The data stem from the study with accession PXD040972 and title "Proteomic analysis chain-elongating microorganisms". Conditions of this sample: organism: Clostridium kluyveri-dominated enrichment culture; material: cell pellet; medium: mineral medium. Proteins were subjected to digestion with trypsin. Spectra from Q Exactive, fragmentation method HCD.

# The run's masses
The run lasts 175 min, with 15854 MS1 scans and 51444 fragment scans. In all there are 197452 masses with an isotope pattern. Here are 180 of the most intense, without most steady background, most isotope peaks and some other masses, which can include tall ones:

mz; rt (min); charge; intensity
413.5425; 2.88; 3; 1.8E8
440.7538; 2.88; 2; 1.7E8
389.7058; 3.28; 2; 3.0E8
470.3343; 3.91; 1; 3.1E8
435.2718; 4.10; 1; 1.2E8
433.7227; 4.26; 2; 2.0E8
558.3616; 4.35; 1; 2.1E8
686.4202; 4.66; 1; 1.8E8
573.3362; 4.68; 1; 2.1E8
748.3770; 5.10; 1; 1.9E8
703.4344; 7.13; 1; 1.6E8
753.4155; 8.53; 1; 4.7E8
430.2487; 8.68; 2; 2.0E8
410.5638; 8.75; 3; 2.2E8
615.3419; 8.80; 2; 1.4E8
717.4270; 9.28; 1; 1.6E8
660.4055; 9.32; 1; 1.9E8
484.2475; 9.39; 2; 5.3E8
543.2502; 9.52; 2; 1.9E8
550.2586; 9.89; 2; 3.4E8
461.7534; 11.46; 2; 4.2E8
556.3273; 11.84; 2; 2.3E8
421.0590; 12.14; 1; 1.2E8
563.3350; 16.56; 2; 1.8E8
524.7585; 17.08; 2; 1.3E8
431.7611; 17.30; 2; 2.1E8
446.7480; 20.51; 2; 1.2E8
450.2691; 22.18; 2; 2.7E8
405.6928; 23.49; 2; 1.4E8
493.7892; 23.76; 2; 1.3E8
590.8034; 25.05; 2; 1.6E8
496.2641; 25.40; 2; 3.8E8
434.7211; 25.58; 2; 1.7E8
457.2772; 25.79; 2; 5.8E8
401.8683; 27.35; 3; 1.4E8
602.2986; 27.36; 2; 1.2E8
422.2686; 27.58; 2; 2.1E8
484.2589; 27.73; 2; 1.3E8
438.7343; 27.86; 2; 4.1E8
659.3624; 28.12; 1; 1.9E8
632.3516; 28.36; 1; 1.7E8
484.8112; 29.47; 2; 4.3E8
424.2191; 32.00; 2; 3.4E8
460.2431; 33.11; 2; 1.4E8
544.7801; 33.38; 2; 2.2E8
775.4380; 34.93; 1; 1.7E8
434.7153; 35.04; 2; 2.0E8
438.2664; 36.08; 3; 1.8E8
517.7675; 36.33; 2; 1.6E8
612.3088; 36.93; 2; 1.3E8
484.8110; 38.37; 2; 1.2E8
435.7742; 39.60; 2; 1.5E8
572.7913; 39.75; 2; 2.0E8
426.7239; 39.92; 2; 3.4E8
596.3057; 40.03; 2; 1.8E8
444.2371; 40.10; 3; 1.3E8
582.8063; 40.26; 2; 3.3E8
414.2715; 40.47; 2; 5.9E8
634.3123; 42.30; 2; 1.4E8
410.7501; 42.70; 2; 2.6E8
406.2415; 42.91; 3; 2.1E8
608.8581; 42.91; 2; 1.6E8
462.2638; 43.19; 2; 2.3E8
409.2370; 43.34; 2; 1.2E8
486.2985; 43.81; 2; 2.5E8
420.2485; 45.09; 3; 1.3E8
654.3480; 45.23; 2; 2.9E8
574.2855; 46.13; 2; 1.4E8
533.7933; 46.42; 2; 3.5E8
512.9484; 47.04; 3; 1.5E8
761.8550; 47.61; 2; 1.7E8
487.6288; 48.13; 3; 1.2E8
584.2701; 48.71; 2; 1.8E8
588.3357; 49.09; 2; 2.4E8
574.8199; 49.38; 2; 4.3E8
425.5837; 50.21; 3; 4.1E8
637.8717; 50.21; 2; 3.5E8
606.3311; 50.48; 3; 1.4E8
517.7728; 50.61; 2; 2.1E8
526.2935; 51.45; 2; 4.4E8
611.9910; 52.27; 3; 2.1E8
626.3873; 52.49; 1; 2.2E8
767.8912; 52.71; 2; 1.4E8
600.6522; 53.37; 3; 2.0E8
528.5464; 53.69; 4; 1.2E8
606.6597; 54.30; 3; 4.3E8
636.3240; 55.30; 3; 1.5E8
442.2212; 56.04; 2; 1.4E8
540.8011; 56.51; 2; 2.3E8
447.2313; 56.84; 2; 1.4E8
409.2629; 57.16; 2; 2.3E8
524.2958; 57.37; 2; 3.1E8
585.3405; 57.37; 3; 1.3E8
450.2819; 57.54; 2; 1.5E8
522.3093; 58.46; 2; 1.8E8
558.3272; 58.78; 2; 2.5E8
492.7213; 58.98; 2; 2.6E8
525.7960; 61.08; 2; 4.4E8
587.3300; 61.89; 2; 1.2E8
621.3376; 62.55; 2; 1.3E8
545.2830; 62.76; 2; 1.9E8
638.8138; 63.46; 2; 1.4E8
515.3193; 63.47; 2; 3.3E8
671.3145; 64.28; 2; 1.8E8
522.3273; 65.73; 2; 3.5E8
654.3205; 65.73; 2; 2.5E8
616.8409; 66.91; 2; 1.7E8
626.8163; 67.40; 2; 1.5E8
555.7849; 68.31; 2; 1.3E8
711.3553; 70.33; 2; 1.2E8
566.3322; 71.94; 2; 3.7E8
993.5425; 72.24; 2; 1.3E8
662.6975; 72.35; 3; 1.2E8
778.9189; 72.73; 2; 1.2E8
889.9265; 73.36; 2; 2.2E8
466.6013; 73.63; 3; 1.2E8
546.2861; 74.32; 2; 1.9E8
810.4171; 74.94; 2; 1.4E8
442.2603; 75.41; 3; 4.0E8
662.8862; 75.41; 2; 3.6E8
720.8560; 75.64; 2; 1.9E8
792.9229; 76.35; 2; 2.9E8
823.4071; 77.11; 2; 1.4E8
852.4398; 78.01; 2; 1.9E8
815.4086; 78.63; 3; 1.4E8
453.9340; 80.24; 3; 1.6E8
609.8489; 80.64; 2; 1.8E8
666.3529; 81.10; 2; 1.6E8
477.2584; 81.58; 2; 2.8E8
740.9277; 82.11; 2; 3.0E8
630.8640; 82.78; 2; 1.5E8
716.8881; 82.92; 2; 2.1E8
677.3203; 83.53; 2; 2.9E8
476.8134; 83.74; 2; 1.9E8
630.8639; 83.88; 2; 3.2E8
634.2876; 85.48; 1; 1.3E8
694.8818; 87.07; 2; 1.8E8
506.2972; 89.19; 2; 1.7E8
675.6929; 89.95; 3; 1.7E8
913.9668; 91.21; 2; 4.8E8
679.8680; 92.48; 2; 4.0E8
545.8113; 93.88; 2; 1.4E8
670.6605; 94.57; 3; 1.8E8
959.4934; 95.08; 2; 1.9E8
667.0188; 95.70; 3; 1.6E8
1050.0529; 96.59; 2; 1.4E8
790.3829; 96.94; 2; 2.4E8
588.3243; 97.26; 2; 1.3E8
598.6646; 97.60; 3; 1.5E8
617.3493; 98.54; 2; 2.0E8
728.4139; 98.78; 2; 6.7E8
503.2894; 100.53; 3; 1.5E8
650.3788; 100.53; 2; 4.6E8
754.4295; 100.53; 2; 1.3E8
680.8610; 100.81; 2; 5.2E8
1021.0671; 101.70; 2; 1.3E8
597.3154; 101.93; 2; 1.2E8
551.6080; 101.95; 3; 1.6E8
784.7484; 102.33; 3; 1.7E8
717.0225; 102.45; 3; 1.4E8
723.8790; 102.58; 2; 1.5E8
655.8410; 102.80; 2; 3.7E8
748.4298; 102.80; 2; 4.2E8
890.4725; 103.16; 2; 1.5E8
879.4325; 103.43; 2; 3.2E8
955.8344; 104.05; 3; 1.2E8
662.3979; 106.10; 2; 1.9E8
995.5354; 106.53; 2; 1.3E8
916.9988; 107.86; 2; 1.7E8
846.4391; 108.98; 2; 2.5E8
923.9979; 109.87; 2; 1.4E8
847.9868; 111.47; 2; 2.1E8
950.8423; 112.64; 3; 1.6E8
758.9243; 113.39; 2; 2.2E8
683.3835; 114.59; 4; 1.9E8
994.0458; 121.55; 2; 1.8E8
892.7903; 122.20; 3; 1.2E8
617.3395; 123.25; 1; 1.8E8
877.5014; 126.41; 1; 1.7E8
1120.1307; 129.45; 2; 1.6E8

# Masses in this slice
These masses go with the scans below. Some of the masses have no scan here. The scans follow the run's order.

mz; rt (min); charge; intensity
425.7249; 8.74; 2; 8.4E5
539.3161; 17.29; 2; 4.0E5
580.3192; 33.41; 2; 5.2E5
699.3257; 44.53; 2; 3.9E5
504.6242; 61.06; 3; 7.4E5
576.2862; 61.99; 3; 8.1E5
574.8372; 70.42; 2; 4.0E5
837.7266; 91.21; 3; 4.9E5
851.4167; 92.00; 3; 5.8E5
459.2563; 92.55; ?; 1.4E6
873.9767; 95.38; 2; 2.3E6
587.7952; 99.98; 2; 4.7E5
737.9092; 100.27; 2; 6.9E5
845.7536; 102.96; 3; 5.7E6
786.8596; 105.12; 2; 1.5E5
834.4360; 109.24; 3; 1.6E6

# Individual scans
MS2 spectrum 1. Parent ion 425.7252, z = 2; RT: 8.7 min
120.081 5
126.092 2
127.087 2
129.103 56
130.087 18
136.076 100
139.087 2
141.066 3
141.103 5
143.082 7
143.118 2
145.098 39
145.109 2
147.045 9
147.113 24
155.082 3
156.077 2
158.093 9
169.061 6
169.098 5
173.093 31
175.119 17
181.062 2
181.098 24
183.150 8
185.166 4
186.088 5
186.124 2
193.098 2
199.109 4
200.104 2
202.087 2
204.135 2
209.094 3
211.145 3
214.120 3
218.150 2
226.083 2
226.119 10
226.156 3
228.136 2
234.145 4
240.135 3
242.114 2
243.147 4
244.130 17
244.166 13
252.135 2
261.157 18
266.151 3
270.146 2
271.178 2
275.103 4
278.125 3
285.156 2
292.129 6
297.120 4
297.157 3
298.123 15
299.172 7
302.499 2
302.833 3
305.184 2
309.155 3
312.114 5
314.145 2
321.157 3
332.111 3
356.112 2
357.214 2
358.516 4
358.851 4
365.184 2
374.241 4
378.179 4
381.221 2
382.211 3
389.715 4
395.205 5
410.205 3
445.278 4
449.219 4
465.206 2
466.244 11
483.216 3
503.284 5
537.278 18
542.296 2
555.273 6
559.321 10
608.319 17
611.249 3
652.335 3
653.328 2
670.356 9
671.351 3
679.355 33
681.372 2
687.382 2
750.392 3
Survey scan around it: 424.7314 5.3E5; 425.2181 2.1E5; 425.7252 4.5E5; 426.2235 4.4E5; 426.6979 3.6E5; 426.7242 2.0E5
Peaks accounted for:
mz,ion
147.113,y(1)
261.157,y(2)
374.241,y(3)
445.278,y(4)
559.321,y(5)
687.382,y(6)
292.129,b(2)
129.103,y(1)-H2O
130.087,y(1)-NH3
243.147,y(2)-H2O
244.130,y(2)-NH3
357.214,y(3)-NH3
542.296,y(5)-NH3
670.356,y(6)-NH3
275.103,b(2)-NH3
378.179,a(3)
299.172,internal NAL
314.145,internal QNA
136.076,immonium Y
Leading candidate: YQNALNK (confidence 0.95)

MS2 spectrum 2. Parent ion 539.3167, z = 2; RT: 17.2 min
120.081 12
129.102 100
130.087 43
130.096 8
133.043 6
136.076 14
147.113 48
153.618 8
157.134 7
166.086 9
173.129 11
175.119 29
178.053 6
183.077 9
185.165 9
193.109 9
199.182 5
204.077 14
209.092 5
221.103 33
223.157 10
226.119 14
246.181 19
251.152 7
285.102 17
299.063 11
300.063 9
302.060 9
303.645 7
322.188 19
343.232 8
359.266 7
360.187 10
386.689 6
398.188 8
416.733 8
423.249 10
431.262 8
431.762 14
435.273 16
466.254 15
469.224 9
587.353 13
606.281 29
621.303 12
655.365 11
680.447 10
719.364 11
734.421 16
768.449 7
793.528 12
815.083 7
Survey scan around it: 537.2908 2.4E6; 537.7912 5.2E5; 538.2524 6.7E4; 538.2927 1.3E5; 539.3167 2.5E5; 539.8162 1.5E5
Peaks accounted for:
mz,ion
147.113,y(1)
246.181,y(2)
359.266,y(3)
680.447,y(6)
793.528,y(7)
285.102,b(2)
398.188,b(3)
469.224,b(4)
606.281,b(5)
303.645,b(5)^2+
719.364,b(6)
360.187,b(6)^2+
416.733,b(7)^2+
129.102,y(1)-H2O
130.087,y(1)-NH3
221.103,b(2)-CH4SO
655.365,b(6)-CH4SO
768.449,b(7)-CH4SO
322.188,internal HLA
435.273,internal LAHI
Leading candidate: M(+15.99)HLAHILVK (confidence 0.99)

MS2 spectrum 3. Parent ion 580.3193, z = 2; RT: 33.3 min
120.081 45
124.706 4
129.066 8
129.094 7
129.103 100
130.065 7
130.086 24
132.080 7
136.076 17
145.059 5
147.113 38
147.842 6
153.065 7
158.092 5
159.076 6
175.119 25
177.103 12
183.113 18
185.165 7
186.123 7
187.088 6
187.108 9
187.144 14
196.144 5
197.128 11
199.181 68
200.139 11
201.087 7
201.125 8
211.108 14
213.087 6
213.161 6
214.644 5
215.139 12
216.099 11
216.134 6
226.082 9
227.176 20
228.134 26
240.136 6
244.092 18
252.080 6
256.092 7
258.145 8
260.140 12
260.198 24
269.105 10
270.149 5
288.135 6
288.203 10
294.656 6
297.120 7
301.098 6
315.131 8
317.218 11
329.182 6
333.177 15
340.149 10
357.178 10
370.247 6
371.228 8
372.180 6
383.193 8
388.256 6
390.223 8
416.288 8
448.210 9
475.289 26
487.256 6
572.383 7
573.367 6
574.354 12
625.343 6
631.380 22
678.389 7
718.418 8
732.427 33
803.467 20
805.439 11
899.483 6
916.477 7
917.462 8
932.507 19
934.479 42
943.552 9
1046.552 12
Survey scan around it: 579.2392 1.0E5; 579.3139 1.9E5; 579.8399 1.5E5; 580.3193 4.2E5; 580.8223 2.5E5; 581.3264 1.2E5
Peaks accounted for:
mz,ion
147.113,y(1)
260.198,y(2)
388.256,y(3)
475.289,y(4)
574.354,y(5)
631.380,y(6)
732.427,y(7)
803.467,y(8)
932.507,y(9)
1046.552,y(10)
228.134,b(2)
357.178,b(3)
129.103,y(1)-H2O
130.086,y(1)-NH3
370.247,y(3)-H2O
371.228,y(3)-NH3
211.108,b(2)-NH3
340.149,b(3)-NH3
200.139,a(2)
329.182,a(3)
240.136,internal TGV-H2O
258.145,internal TGV
297.120,internal NEA-H2O
315.131,internal NEA
Leading candidate: INEATGVSQLK (confidence 0.99)

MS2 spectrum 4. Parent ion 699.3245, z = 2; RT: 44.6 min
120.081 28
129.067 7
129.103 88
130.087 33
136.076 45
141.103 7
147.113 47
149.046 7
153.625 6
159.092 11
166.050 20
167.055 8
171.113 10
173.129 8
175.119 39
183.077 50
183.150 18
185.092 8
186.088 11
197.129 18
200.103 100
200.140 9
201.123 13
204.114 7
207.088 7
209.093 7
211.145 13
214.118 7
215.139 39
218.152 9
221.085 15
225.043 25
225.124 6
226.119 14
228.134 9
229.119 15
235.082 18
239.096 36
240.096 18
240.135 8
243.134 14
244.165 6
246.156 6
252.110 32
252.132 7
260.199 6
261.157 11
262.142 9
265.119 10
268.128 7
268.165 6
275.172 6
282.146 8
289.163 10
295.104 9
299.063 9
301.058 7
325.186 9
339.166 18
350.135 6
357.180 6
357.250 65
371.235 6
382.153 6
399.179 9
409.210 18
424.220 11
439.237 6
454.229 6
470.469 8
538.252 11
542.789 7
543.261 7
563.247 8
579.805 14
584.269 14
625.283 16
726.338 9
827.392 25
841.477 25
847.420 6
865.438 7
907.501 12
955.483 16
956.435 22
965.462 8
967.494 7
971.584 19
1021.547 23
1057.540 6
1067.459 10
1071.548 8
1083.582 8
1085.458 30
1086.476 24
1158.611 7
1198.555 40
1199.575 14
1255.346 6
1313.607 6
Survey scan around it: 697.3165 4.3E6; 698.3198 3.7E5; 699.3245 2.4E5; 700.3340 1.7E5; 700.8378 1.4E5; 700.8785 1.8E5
Peaks accounted for:
mz,ion
147.113,y(1)
262.142,y(2)
409.210,y(3)
538.252,y(4)
625.283,y(5)
726.338,y(6)
827.392,y(7)
956.435,y(8)
1085.458,y(9)
1198.555,y(10)
200.103,b(2)
129.103,y(1)-H2O
130.087,y(1)-NH3
1067.459,y(9)-H2O
183.077,b(2)-NH3
424.220,b(4)-H2O
120.081,immonium F
Leading candidate: AQIEETTSEFDK (confidence 0.99)

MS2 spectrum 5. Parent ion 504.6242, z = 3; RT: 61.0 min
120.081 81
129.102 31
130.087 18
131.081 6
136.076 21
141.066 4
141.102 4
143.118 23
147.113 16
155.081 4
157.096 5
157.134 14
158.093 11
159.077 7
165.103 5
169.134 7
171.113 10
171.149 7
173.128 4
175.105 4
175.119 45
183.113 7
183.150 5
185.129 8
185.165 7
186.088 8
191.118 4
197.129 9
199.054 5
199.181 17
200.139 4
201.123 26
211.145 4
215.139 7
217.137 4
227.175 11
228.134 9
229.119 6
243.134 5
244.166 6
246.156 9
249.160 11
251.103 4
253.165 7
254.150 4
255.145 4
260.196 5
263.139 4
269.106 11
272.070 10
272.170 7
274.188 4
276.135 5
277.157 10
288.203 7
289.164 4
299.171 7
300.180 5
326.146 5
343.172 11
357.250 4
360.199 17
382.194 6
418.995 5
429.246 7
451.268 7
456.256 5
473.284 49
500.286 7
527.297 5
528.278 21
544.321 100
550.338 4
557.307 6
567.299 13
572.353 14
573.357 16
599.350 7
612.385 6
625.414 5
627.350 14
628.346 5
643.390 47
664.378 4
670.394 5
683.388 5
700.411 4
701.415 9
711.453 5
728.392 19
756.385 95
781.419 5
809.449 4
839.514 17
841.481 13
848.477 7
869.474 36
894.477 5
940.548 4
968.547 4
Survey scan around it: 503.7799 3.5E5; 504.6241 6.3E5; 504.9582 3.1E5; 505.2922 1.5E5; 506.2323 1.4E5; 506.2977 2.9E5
Peaks accounted for:
mz,ion
175.119,y(1)
246.156,y(2)
360.199,y(3)
473.284,y(4)
544.321,y(5)
643.390,y(6)
528.278,b(4)
627.350,b(5)
756.385,b(6)
869.474,b(7)
968.547,b(8)
158.093,y(1)-NH3
343.172,y(3)-NH3
456.256,y(4)-NH3
527.297,y(5)-NH3
253.165,b(2)-NH3
191.118,b(3)-H2O^2+
500.286,a(4)
599.350,a(5)
728.392,a(6)
841.481,a(7)
940.548,a(8)
299.171,internal AIN
Leading candidate: LREEVEIVAINAR (confidence 0.99)

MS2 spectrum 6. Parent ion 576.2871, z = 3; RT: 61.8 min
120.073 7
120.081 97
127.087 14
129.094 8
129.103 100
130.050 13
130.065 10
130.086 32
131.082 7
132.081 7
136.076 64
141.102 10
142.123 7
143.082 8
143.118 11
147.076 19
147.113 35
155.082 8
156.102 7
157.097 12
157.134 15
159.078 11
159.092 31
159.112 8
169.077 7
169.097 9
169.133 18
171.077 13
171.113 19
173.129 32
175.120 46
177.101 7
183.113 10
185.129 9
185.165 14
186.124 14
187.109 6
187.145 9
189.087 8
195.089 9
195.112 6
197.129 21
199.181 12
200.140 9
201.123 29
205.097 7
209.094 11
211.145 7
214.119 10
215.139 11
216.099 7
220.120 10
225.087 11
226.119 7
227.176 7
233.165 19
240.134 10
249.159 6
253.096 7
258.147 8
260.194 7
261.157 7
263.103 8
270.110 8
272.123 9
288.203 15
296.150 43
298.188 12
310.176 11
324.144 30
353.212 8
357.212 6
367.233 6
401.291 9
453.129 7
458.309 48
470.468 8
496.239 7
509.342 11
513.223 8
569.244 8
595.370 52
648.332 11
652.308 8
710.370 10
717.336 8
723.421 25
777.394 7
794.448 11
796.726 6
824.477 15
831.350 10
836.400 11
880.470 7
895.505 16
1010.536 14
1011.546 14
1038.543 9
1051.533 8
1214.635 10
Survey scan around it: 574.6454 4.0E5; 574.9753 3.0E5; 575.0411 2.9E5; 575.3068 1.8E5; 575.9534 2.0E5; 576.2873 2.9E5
Peaks accounted for:
mz,ion
175.120,y(1)
288.203,y(2)
401.291,y(3)
458.309,y(4)
595.370,y(5)
298.188,y(5)^2+
723.421,y(6)
824.477,y(7)
895.505,y(8)
1010.536,y(9)
1214.635,y(11)
324.144,b(2)
569.244,b(5)
831.350,b(7)
296.150,a(2)
120.081,immonium F
159.092,immonium W
1011.546,y(9) isotope
Leading candidate: HWSTGFDATQHGILR picked at isotope +1 (confidence 0.99)

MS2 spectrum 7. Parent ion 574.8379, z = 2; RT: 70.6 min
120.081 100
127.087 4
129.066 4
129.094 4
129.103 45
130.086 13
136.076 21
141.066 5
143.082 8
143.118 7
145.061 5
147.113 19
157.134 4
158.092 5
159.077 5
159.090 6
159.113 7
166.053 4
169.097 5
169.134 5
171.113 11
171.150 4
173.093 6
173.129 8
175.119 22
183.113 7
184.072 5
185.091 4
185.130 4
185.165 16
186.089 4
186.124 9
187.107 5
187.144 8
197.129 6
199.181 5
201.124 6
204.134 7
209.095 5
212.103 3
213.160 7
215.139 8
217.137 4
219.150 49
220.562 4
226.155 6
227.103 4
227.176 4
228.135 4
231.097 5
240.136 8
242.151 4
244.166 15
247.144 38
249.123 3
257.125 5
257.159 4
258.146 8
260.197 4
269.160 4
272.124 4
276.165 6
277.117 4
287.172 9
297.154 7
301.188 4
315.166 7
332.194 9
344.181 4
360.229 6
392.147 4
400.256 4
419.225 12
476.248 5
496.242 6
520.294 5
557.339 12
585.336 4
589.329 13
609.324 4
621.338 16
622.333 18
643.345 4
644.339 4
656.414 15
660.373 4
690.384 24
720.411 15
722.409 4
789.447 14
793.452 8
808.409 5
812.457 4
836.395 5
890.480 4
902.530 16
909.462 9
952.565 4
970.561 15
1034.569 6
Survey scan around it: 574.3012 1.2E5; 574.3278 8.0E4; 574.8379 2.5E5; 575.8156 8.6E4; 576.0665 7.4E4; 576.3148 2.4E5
Peaks accounted for:
mz,ion
147.113,y(1)
204.134,y(2)
332.194,y(4)
419.225,y(5)
589.329,y(7)
690.384,y(8)
789.447,y(9)
902.530,y(10)
247.144,b(2)
360.229,b(3)
129.103,y(1)-H2O
130.086,y(1)-NH3
186.124,y(2)-H2O
187.107,y(2)-NH3
257.159,y(3)-H2O
258.146,y(3)-NH3
315.166,y(4)-NH3
219.150,a(2)
186.089,internal GAG
120.081,immonium F
Leading candidate: FVIVTGLSGAGK (confidence 0.99)

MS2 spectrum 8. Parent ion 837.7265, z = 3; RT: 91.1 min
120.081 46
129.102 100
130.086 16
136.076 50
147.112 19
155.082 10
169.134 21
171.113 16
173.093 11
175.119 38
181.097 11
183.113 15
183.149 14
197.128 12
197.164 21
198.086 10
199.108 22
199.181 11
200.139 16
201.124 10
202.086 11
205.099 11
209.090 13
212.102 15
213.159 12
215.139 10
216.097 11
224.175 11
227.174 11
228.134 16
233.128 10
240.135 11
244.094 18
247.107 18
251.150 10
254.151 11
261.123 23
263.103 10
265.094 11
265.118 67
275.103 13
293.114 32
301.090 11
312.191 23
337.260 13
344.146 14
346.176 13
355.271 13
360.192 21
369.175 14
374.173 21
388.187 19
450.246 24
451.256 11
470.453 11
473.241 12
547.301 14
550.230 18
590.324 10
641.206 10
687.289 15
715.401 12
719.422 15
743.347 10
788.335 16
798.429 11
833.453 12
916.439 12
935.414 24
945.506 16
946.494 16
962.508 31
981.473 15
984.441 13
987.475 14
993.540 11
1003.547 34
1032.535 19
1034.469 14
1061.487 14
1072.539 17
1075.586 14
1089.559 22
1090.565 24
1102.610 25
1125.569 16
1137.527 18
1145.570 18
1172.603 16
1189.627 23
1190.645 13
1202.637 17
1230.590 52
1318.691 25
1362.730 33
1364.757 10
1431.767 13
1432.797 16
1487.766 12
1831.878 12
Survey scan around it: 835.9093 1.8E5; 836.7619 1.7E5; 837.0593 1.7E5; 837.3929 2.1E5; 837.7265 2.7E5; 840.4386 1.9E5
Peaks accounted for:
mz,ion
147.112,y(1)
247.107,y(4)^2+
550.230,y(5)
687.289,y(6)
344.146,y(6)^2+
788.335,y(7)
935.414,y(8)
1034.469,y(9)
1230.590,y(11)
293.114,b(2)
129.102,y(1)-H2O
130.086,y(1)-NH3
275.103,b(2)-H2O
388.187,b(3)-H2O
265.118,a(2)
244.094,internal GEG
120.081,immonium F
136.076,immonium Y
Leading candidate: EYLMNTYNHLPVVFTHGEGC(+57.02)K picked at isotope +2 (confidence 0.55); else EYLMN(+0.98)TYNHLPVVFTHGEGC(+57.02)K picked at isotope +1 (confidence 0.20); else EYLMNTYN(+0.98)HLPVVFTHGEGC(+57.02)K picked at isotope +1 (confidence 0.15)
A deamidated peptide is hard to tell from a heavier isotope of the unmodified one.

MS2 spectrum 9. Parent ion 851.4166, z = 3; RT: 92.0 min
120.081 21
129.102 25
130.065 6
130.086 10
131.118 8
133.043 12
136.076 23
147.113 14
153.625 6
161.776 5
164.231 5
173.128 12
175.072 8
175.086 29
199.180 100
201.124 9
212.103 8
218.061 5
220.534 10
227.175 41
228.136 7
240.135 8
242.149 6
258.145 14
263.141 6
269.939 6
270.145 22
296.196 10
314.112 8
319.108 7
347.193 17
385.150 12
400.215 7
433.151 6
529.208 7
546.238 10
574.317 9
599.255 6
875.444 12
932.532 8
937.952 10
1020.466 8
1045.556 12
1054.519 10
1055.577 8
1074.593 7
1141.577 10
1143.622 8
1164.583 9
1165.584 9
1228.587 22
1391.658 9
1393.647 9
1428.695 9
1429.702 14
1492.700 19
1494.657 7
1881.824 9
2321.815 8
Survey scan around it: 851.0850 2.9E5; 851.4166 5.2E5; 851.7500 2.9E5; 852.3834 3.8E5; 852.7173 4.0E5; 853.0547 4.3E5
Peaks accounted for:
mz,ion
147.113,y(1)
1054.519,y(8)
1228.587,y(10)
1391.658,y(11)
1492.700,y(12)
227.175,b(2)
129.102,y(1)-H2O
130.086,y(1)-NH3
1164.583,y(10)-CH4SO
1428.695,y(12)-CH4SO
296.196,b(3)-H2O
199.180,a(2)
173.128,internal IS-CO
175.072,internal SS
201.124,internal IS
218.061,internal C(+57.02)G
228.136,internal NI
319.108,internal C(+57.02)GT
433.151,internal C(+57.02)GTN
120.081,immonium F
133.043,immonium C(cam)
136.076,immonium Y
1165.584,y(10)-CH4SO isotope
1429.702,y(12)-CH4SO isotope
Leading candidate: IISSLC(+57.02)GTNITYSSNFM(+15.99)EELKK picked at isotope +1 (confidence 0.70); else IISSLC(+57.02)GTN(+0.98)ITYSSNFM(+15.99)EELKK (confidence 0.15)
A deamidated peptide is hard to tell from a heavier isotope of the unmodified one.

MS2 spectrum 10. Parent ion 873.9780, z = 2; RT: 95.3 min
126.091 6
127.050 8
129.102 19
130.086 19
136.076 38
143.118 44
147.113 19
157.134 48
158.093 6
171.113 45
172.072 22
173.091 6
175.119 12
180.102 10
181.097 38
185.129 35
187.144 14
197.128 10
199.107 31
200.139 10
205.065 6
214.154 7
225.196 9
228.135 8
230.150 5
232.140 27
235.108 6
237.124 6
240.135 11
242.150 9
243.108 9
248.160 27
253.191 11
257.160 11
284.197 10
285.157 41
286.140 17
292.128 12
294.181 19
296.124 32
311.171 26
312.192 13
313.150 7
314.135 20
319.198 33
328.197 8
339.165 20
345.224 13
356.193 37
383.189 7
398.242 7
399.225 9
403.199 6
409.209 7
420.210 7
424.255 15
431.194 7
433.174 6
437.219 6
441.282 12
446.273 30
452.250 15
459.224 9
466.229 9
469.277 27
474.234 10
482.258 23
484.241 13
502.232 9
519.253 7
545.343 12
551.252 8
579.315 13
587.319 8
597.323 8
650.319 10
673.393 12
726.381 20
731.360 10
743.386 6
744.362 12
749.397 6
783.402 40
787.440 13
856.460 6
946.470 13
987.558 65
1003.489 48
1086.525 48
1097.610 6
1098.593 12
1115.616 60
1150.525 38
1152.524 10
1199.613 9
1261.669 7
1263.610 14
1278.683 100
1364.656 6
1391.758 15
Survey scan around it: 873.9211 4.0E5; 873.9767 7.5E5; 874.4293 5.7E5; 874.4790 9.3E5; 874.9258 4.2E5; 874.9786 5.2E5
Peaks accounted for:
mz,ion
175.119,y(1)
232.140,y(2)
345.224,y(3)
446.273,y(4)
545.343,y(5)
673.393,y(6)
787.440,y(7)
987.558,y(9)
1115.616,y(10)
1278.683,y(11)
1391.758,y(12)
185.129,b(2)
242.150,b(3)
356.193,b(4)
469.277,b(5)
158.093,y(1)-NH3
328.197,y(3)-NH3
1097.610,y(10)-H2O
1098.593,y(10)-NH3
339.165,b(4)-NH3
452.250,b(5)-NH3
856.460,b(8)-NH3
157.134,a(2)
214.154,a(3)
441.282,a(5)
285.157,internal IGN
398.242,internal IGNI
519.253,internal NIYQ
136.076,immonium Y
Leading candidate: AIGNIYQISNQVTLGR (confidence 0.99)

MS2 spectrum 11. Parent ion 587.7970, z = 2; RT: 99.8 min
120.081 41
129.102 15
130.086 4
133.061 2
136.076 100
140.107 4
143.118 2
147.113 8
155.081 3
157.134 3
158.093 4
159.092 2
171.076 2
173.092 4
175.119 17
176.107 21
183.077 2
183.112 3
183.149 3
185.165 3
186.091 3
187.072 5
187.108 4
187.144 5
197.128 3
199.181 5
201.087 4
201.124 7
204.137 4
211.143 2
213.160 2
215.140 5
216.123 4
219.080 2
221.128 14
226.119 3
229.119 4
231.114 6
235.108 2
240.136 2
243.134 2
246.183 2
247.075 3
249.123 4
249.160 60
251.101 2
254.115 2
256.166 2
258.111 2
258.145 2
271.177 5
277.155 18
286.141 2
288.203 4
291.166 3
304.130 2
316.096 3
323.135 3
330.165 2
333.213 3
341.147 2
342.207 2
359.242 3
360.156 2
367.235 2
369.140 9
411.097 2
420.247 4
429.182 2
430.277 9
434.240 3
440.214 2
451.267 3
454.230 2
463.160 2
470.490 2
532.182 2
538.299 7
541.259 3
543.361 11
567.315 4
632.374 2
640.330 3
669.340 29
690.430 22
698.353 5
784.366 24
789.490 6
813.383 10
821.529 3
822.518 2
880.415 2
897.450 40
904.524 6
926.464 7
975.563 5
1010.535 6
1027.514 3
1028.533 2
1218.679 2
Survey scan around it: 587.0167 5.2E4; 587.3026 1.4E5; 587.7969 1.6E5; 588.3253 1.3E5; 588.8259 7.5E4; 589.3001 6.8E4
Peaks accounted for:
mz,ion
147.113,y(1)
246.183,y(2)
333.213,y(3)
420.247,y(4)
567.315,y(5)
698.353,y(6)
813.383,y(7)
926.464,y(8)
1027.514,y(9)
249.123,b(2)
129.102,y(1)-H2O
130.086,y(1)-NH3
231.114,b(2)-H2O
221.128,a(2)
120.081,immonium F
Leading candidate: FTLDMFSSVK (confidence 0.99)

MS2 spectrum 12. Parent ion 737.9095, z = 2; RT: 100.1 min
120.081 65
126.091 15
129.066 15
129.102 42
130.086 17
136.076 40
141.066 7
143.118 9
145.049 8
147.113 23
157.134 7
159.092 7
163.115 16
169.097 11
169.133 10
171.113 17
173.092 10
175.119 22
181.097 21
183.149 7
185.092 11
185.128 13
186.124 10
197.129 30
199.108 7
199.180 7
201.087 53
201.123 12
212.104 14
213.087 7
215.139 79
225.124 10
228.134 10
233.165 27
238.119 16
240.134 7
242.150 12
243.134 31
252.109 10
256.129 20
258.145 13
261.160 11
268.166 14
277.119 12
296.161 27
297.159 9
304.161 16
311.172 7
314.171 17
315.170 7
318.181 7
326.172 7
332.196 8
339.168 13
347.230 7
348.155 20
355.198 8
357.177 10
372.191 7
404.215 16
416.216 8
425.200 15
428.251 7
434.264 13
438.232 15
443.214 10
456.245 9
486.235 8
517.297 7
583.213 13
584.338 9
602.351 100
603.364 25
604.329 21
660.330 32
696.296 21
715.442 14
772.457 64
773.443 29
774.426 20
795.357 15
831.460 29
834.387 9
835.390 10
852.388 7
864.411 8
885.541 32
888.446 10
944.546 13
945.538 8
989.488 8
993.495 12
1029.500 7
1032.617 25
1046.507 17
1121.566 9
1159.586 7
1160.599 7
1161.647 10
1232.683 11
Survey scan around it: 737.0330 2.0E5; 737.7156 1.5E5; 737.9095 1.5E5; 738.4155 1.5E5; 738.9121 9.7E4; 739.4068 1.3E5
Peaks accounted for:
mz,ion
147.113,y(1)
347.230,y(3)
434.264,y(4)
602.351,y(6)
715.442,y(7)
772.457,y(8)
885.541,y(9)
1032.617,y(10)
1161.647,y(11)
1232.683,y(12)
243.134,b(2)
314.171,b(3)
443.214,b(4)
129.102,y(1)-H2O
130.086,y(1)-NH3
584.338,y(6)-H2O
225.124,b(2)-H2O
296.161,b(3)-H2O
425.200,b(4)-H2O
215.139,a(2)
238.119,internal PAS-H2O
256.129,internal PAS
268.166,internal GLP
318.181,internal FLG
348.155,internal AEF
357.177,internal PAST
456.245,internal PASTV
120.081,immonium F
Leading candidate: EIAEFLGLPASTVK (confidence 0.99)

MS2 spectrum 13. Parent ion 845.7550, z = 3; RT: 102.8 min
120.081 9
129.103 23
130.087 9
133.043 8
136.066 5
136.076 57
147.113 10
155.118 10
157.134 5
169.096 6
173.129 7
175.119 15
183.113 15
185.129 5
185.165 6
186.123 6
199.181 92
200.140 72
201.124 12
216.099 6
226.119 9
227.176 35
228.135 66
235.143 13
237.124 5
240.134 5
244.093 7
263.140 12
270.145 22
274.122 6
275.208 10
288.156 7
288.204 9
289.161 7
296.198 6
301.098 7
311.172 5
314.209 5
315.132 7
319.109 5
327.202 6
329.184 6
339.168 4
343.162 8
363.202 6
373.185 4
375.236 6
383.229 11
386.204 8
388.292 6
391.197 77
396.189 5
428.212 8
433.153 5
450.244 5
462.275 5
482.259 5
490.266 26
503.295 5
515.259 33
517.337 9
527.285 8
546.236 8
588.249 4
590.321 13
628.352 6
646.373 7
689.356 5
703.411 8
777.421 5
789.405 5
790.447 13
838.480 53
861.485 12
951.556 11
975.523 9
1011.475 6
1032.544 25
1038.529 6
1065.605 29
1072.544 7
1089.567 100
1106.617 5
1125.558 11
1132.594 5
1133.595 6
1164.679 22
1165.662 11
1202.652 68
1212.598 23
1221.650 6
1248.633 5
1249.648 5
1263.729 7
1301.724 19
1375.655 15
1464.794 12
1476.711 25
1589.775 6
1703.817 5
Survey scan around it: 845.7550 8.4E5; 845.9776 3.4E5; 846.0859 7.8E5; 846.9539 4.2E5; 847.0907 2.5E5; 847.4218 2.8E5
Peaks accounted for:
mz,ion
147.113,y(1)
275.208,y(2)
388.292,y(3)
517.337,y(4)
646.373,y(5)
777.421,y(6)
1038.529,y(8)
1125.558,y(9)
1212.598,y(10)
1375.655,y(11)
1476.711,y(12)
1589.775,y(13)
1703.817,y(14)
1011.475,y(17)^2+
227.176,b(2)
314.209,b(3)
129.103,y(1)-H2O
130.087,y(1)-NH3
296.198,b(3)-H2O
383.229,b(4)-H2O
199.181,a(2)
270.145,internal ISS-H2O
288.156,internal ISS
301.098,internal C(+57.02)GT-H2O
311.172,internal TNI-H2O
319.109,internal C(+57.02)GT
329.184,internal TNI
386.204,internal GTNI
433.153,internal C(+57.02)GTN
120.081,immonium F
133.043,immonium C(cam)
136.076,immonium Y
Leading candidate: IISSLC(+57.02)GTNITYSSNFMEELKK (confidence 0.99)
Likely also present: NIYVIGGNASISQSIR [z=2] - y(1) 175.119, b(2) 228.135, y(2) 288.204, y(3) 375.236, b(3) 391.197, b(4) 490.266, y(4) 503.295, y(6) 703.411, y(7) 790.447, y(8) 861.485, y(9) 975.523, y(10) 1032.544, y(11) 1089.567, y(12) 1202.652, y(13) 1301.724

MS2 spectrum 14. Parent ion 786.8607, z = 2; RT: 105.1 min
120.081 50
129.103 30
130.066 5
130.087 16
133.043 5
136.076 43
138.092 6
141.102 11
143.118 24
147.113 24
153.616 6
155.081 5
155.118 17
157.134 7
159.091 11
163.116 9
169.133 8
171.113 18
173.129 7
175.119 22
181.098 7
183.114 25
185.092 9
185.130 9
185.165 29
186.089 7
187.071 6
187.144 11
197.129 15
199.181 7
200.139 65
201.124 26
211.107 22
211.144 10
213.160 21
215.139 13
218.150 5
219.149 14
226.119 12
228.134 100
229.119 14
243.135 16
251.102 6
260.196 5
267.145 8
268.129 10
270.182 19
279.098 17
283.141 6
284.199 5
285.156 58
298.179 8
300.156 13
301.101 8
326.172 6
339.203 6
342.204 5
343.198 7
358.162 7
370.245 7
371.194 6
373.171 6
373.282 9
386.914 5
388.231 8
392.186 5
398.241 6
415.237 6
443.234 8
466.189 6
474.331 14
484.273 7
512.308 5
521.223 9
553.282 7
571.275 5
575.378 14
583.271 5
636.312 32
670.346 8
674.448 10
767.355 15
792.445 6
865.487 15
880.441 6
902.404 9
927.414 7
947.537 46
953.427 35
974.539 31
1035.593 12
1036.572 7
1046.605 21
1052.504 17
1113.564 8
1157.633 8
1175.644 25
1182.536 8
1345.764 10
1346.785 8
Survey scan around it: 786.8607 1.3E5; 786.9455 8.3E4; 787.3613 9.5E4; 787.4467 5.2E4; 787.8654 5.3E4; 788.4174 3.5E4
Peaks accounted for:
mz,ion
175.119,y(1)
636.312,y(5)
767.355,y(6)
953.427,y(7)
1052.504,y(8)
279.098,b(2)
392.186,b(3)
521.223,b(4)
251.102,a(2)
136.076,immonium Y
159.091,immonium W
Leading candidate: YDIEVWMPSYNR (confidence 0.90)

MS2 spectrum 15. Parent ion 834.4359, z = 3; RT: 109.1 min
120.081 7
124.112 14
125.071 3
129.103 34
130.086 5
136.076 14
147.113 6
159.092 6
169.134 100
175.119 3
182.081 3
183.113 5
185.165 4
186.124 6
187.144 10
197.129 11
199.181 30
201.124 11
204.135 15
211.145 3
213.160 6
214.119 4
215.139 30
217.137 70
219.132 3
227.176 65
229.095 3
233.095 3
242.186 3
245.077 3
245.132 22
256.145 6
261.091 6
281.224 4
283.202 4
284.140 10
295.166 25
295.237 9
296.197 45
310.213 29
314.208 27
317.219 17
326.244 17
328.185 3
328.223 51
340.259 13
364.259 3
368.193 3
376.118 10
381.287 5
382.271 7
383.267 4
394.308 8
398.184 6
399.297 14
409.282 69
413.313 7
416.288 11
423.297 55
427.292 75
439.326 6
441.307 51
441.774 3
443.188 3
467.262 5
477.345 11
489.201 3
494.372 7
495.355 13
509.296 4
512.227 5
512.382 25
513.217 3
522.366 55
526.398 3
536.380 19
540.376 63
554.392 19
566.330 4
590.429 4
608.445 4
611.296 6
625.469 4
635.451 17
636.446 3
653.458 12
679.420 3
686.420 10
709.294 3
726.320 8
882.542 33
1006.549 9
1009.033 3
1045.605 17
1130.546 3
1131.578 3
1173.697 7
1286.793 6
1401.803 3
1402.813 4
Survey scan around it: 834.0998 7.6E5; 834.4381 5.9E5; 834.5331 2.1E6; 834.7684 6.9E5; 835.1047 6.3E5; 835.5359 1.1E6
Peaks accounted for:
mz,ion
147.113,y(1)
204.135,y(2)
317.219,y(3)
416.288,y(4)
686.420,y(7)
882.542,y(9)
441.774,y(9)^2+
1045.605,y(10)
1173.697,y(11)
1286.793,y(12)
1401.803,y(13)
1006.549,y(18)^2+
245.132,b(2)
489.201,b(4)
129.103,y(1)-H2O
130.086,y(1)-NH3
186.124,y(2)-H2O
217.137,a(2)
136.076,immonium Y
159.092,immonium W
1402.813,y(13) isotope
Leading candidate: LMEDPWNNVDIKYPVGNVVLGK picked at isotope +1 (confidence 0.98)

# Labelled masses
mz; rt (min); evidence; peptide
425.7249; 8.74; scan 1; YQNALNK
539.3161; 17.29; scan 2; M(+15.99)HLAHILVK
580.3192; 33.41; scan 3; INEATGVSQLK
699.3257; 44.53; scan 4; AQIEETTSEFDK
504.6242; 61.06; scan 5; LREEVEIVAINAR
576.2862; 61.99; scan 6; HWSTGFDATQHGILR picked at isotope +1
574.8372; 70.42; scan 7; FVIVTGLSGAGK
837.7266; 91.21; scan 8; EYLMNTYNHLPVVFTHGEGC(+57.02)K picked at isotope +2 (uncertain)
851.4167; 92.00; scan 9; IISSLC(+57.02)GTNITYSSNFM(+15.99)EELKK picked at isotope +1 (uncertain)
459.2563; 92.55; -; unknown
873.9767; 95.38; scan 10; AIGNIYQISNQVTLGR
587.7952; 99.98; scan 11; FTLDMFSSVK
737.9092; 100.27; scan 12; EIAEFLGLPASTVK
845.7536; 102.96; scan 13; IISSLC(+57.02)GTNITYSSNFMEELKK
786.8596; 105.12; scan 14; YDIEVWMPSYNR
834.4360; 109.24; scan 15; LMEDPWNNVDIKYPVGNVVLGK picked at isotope +1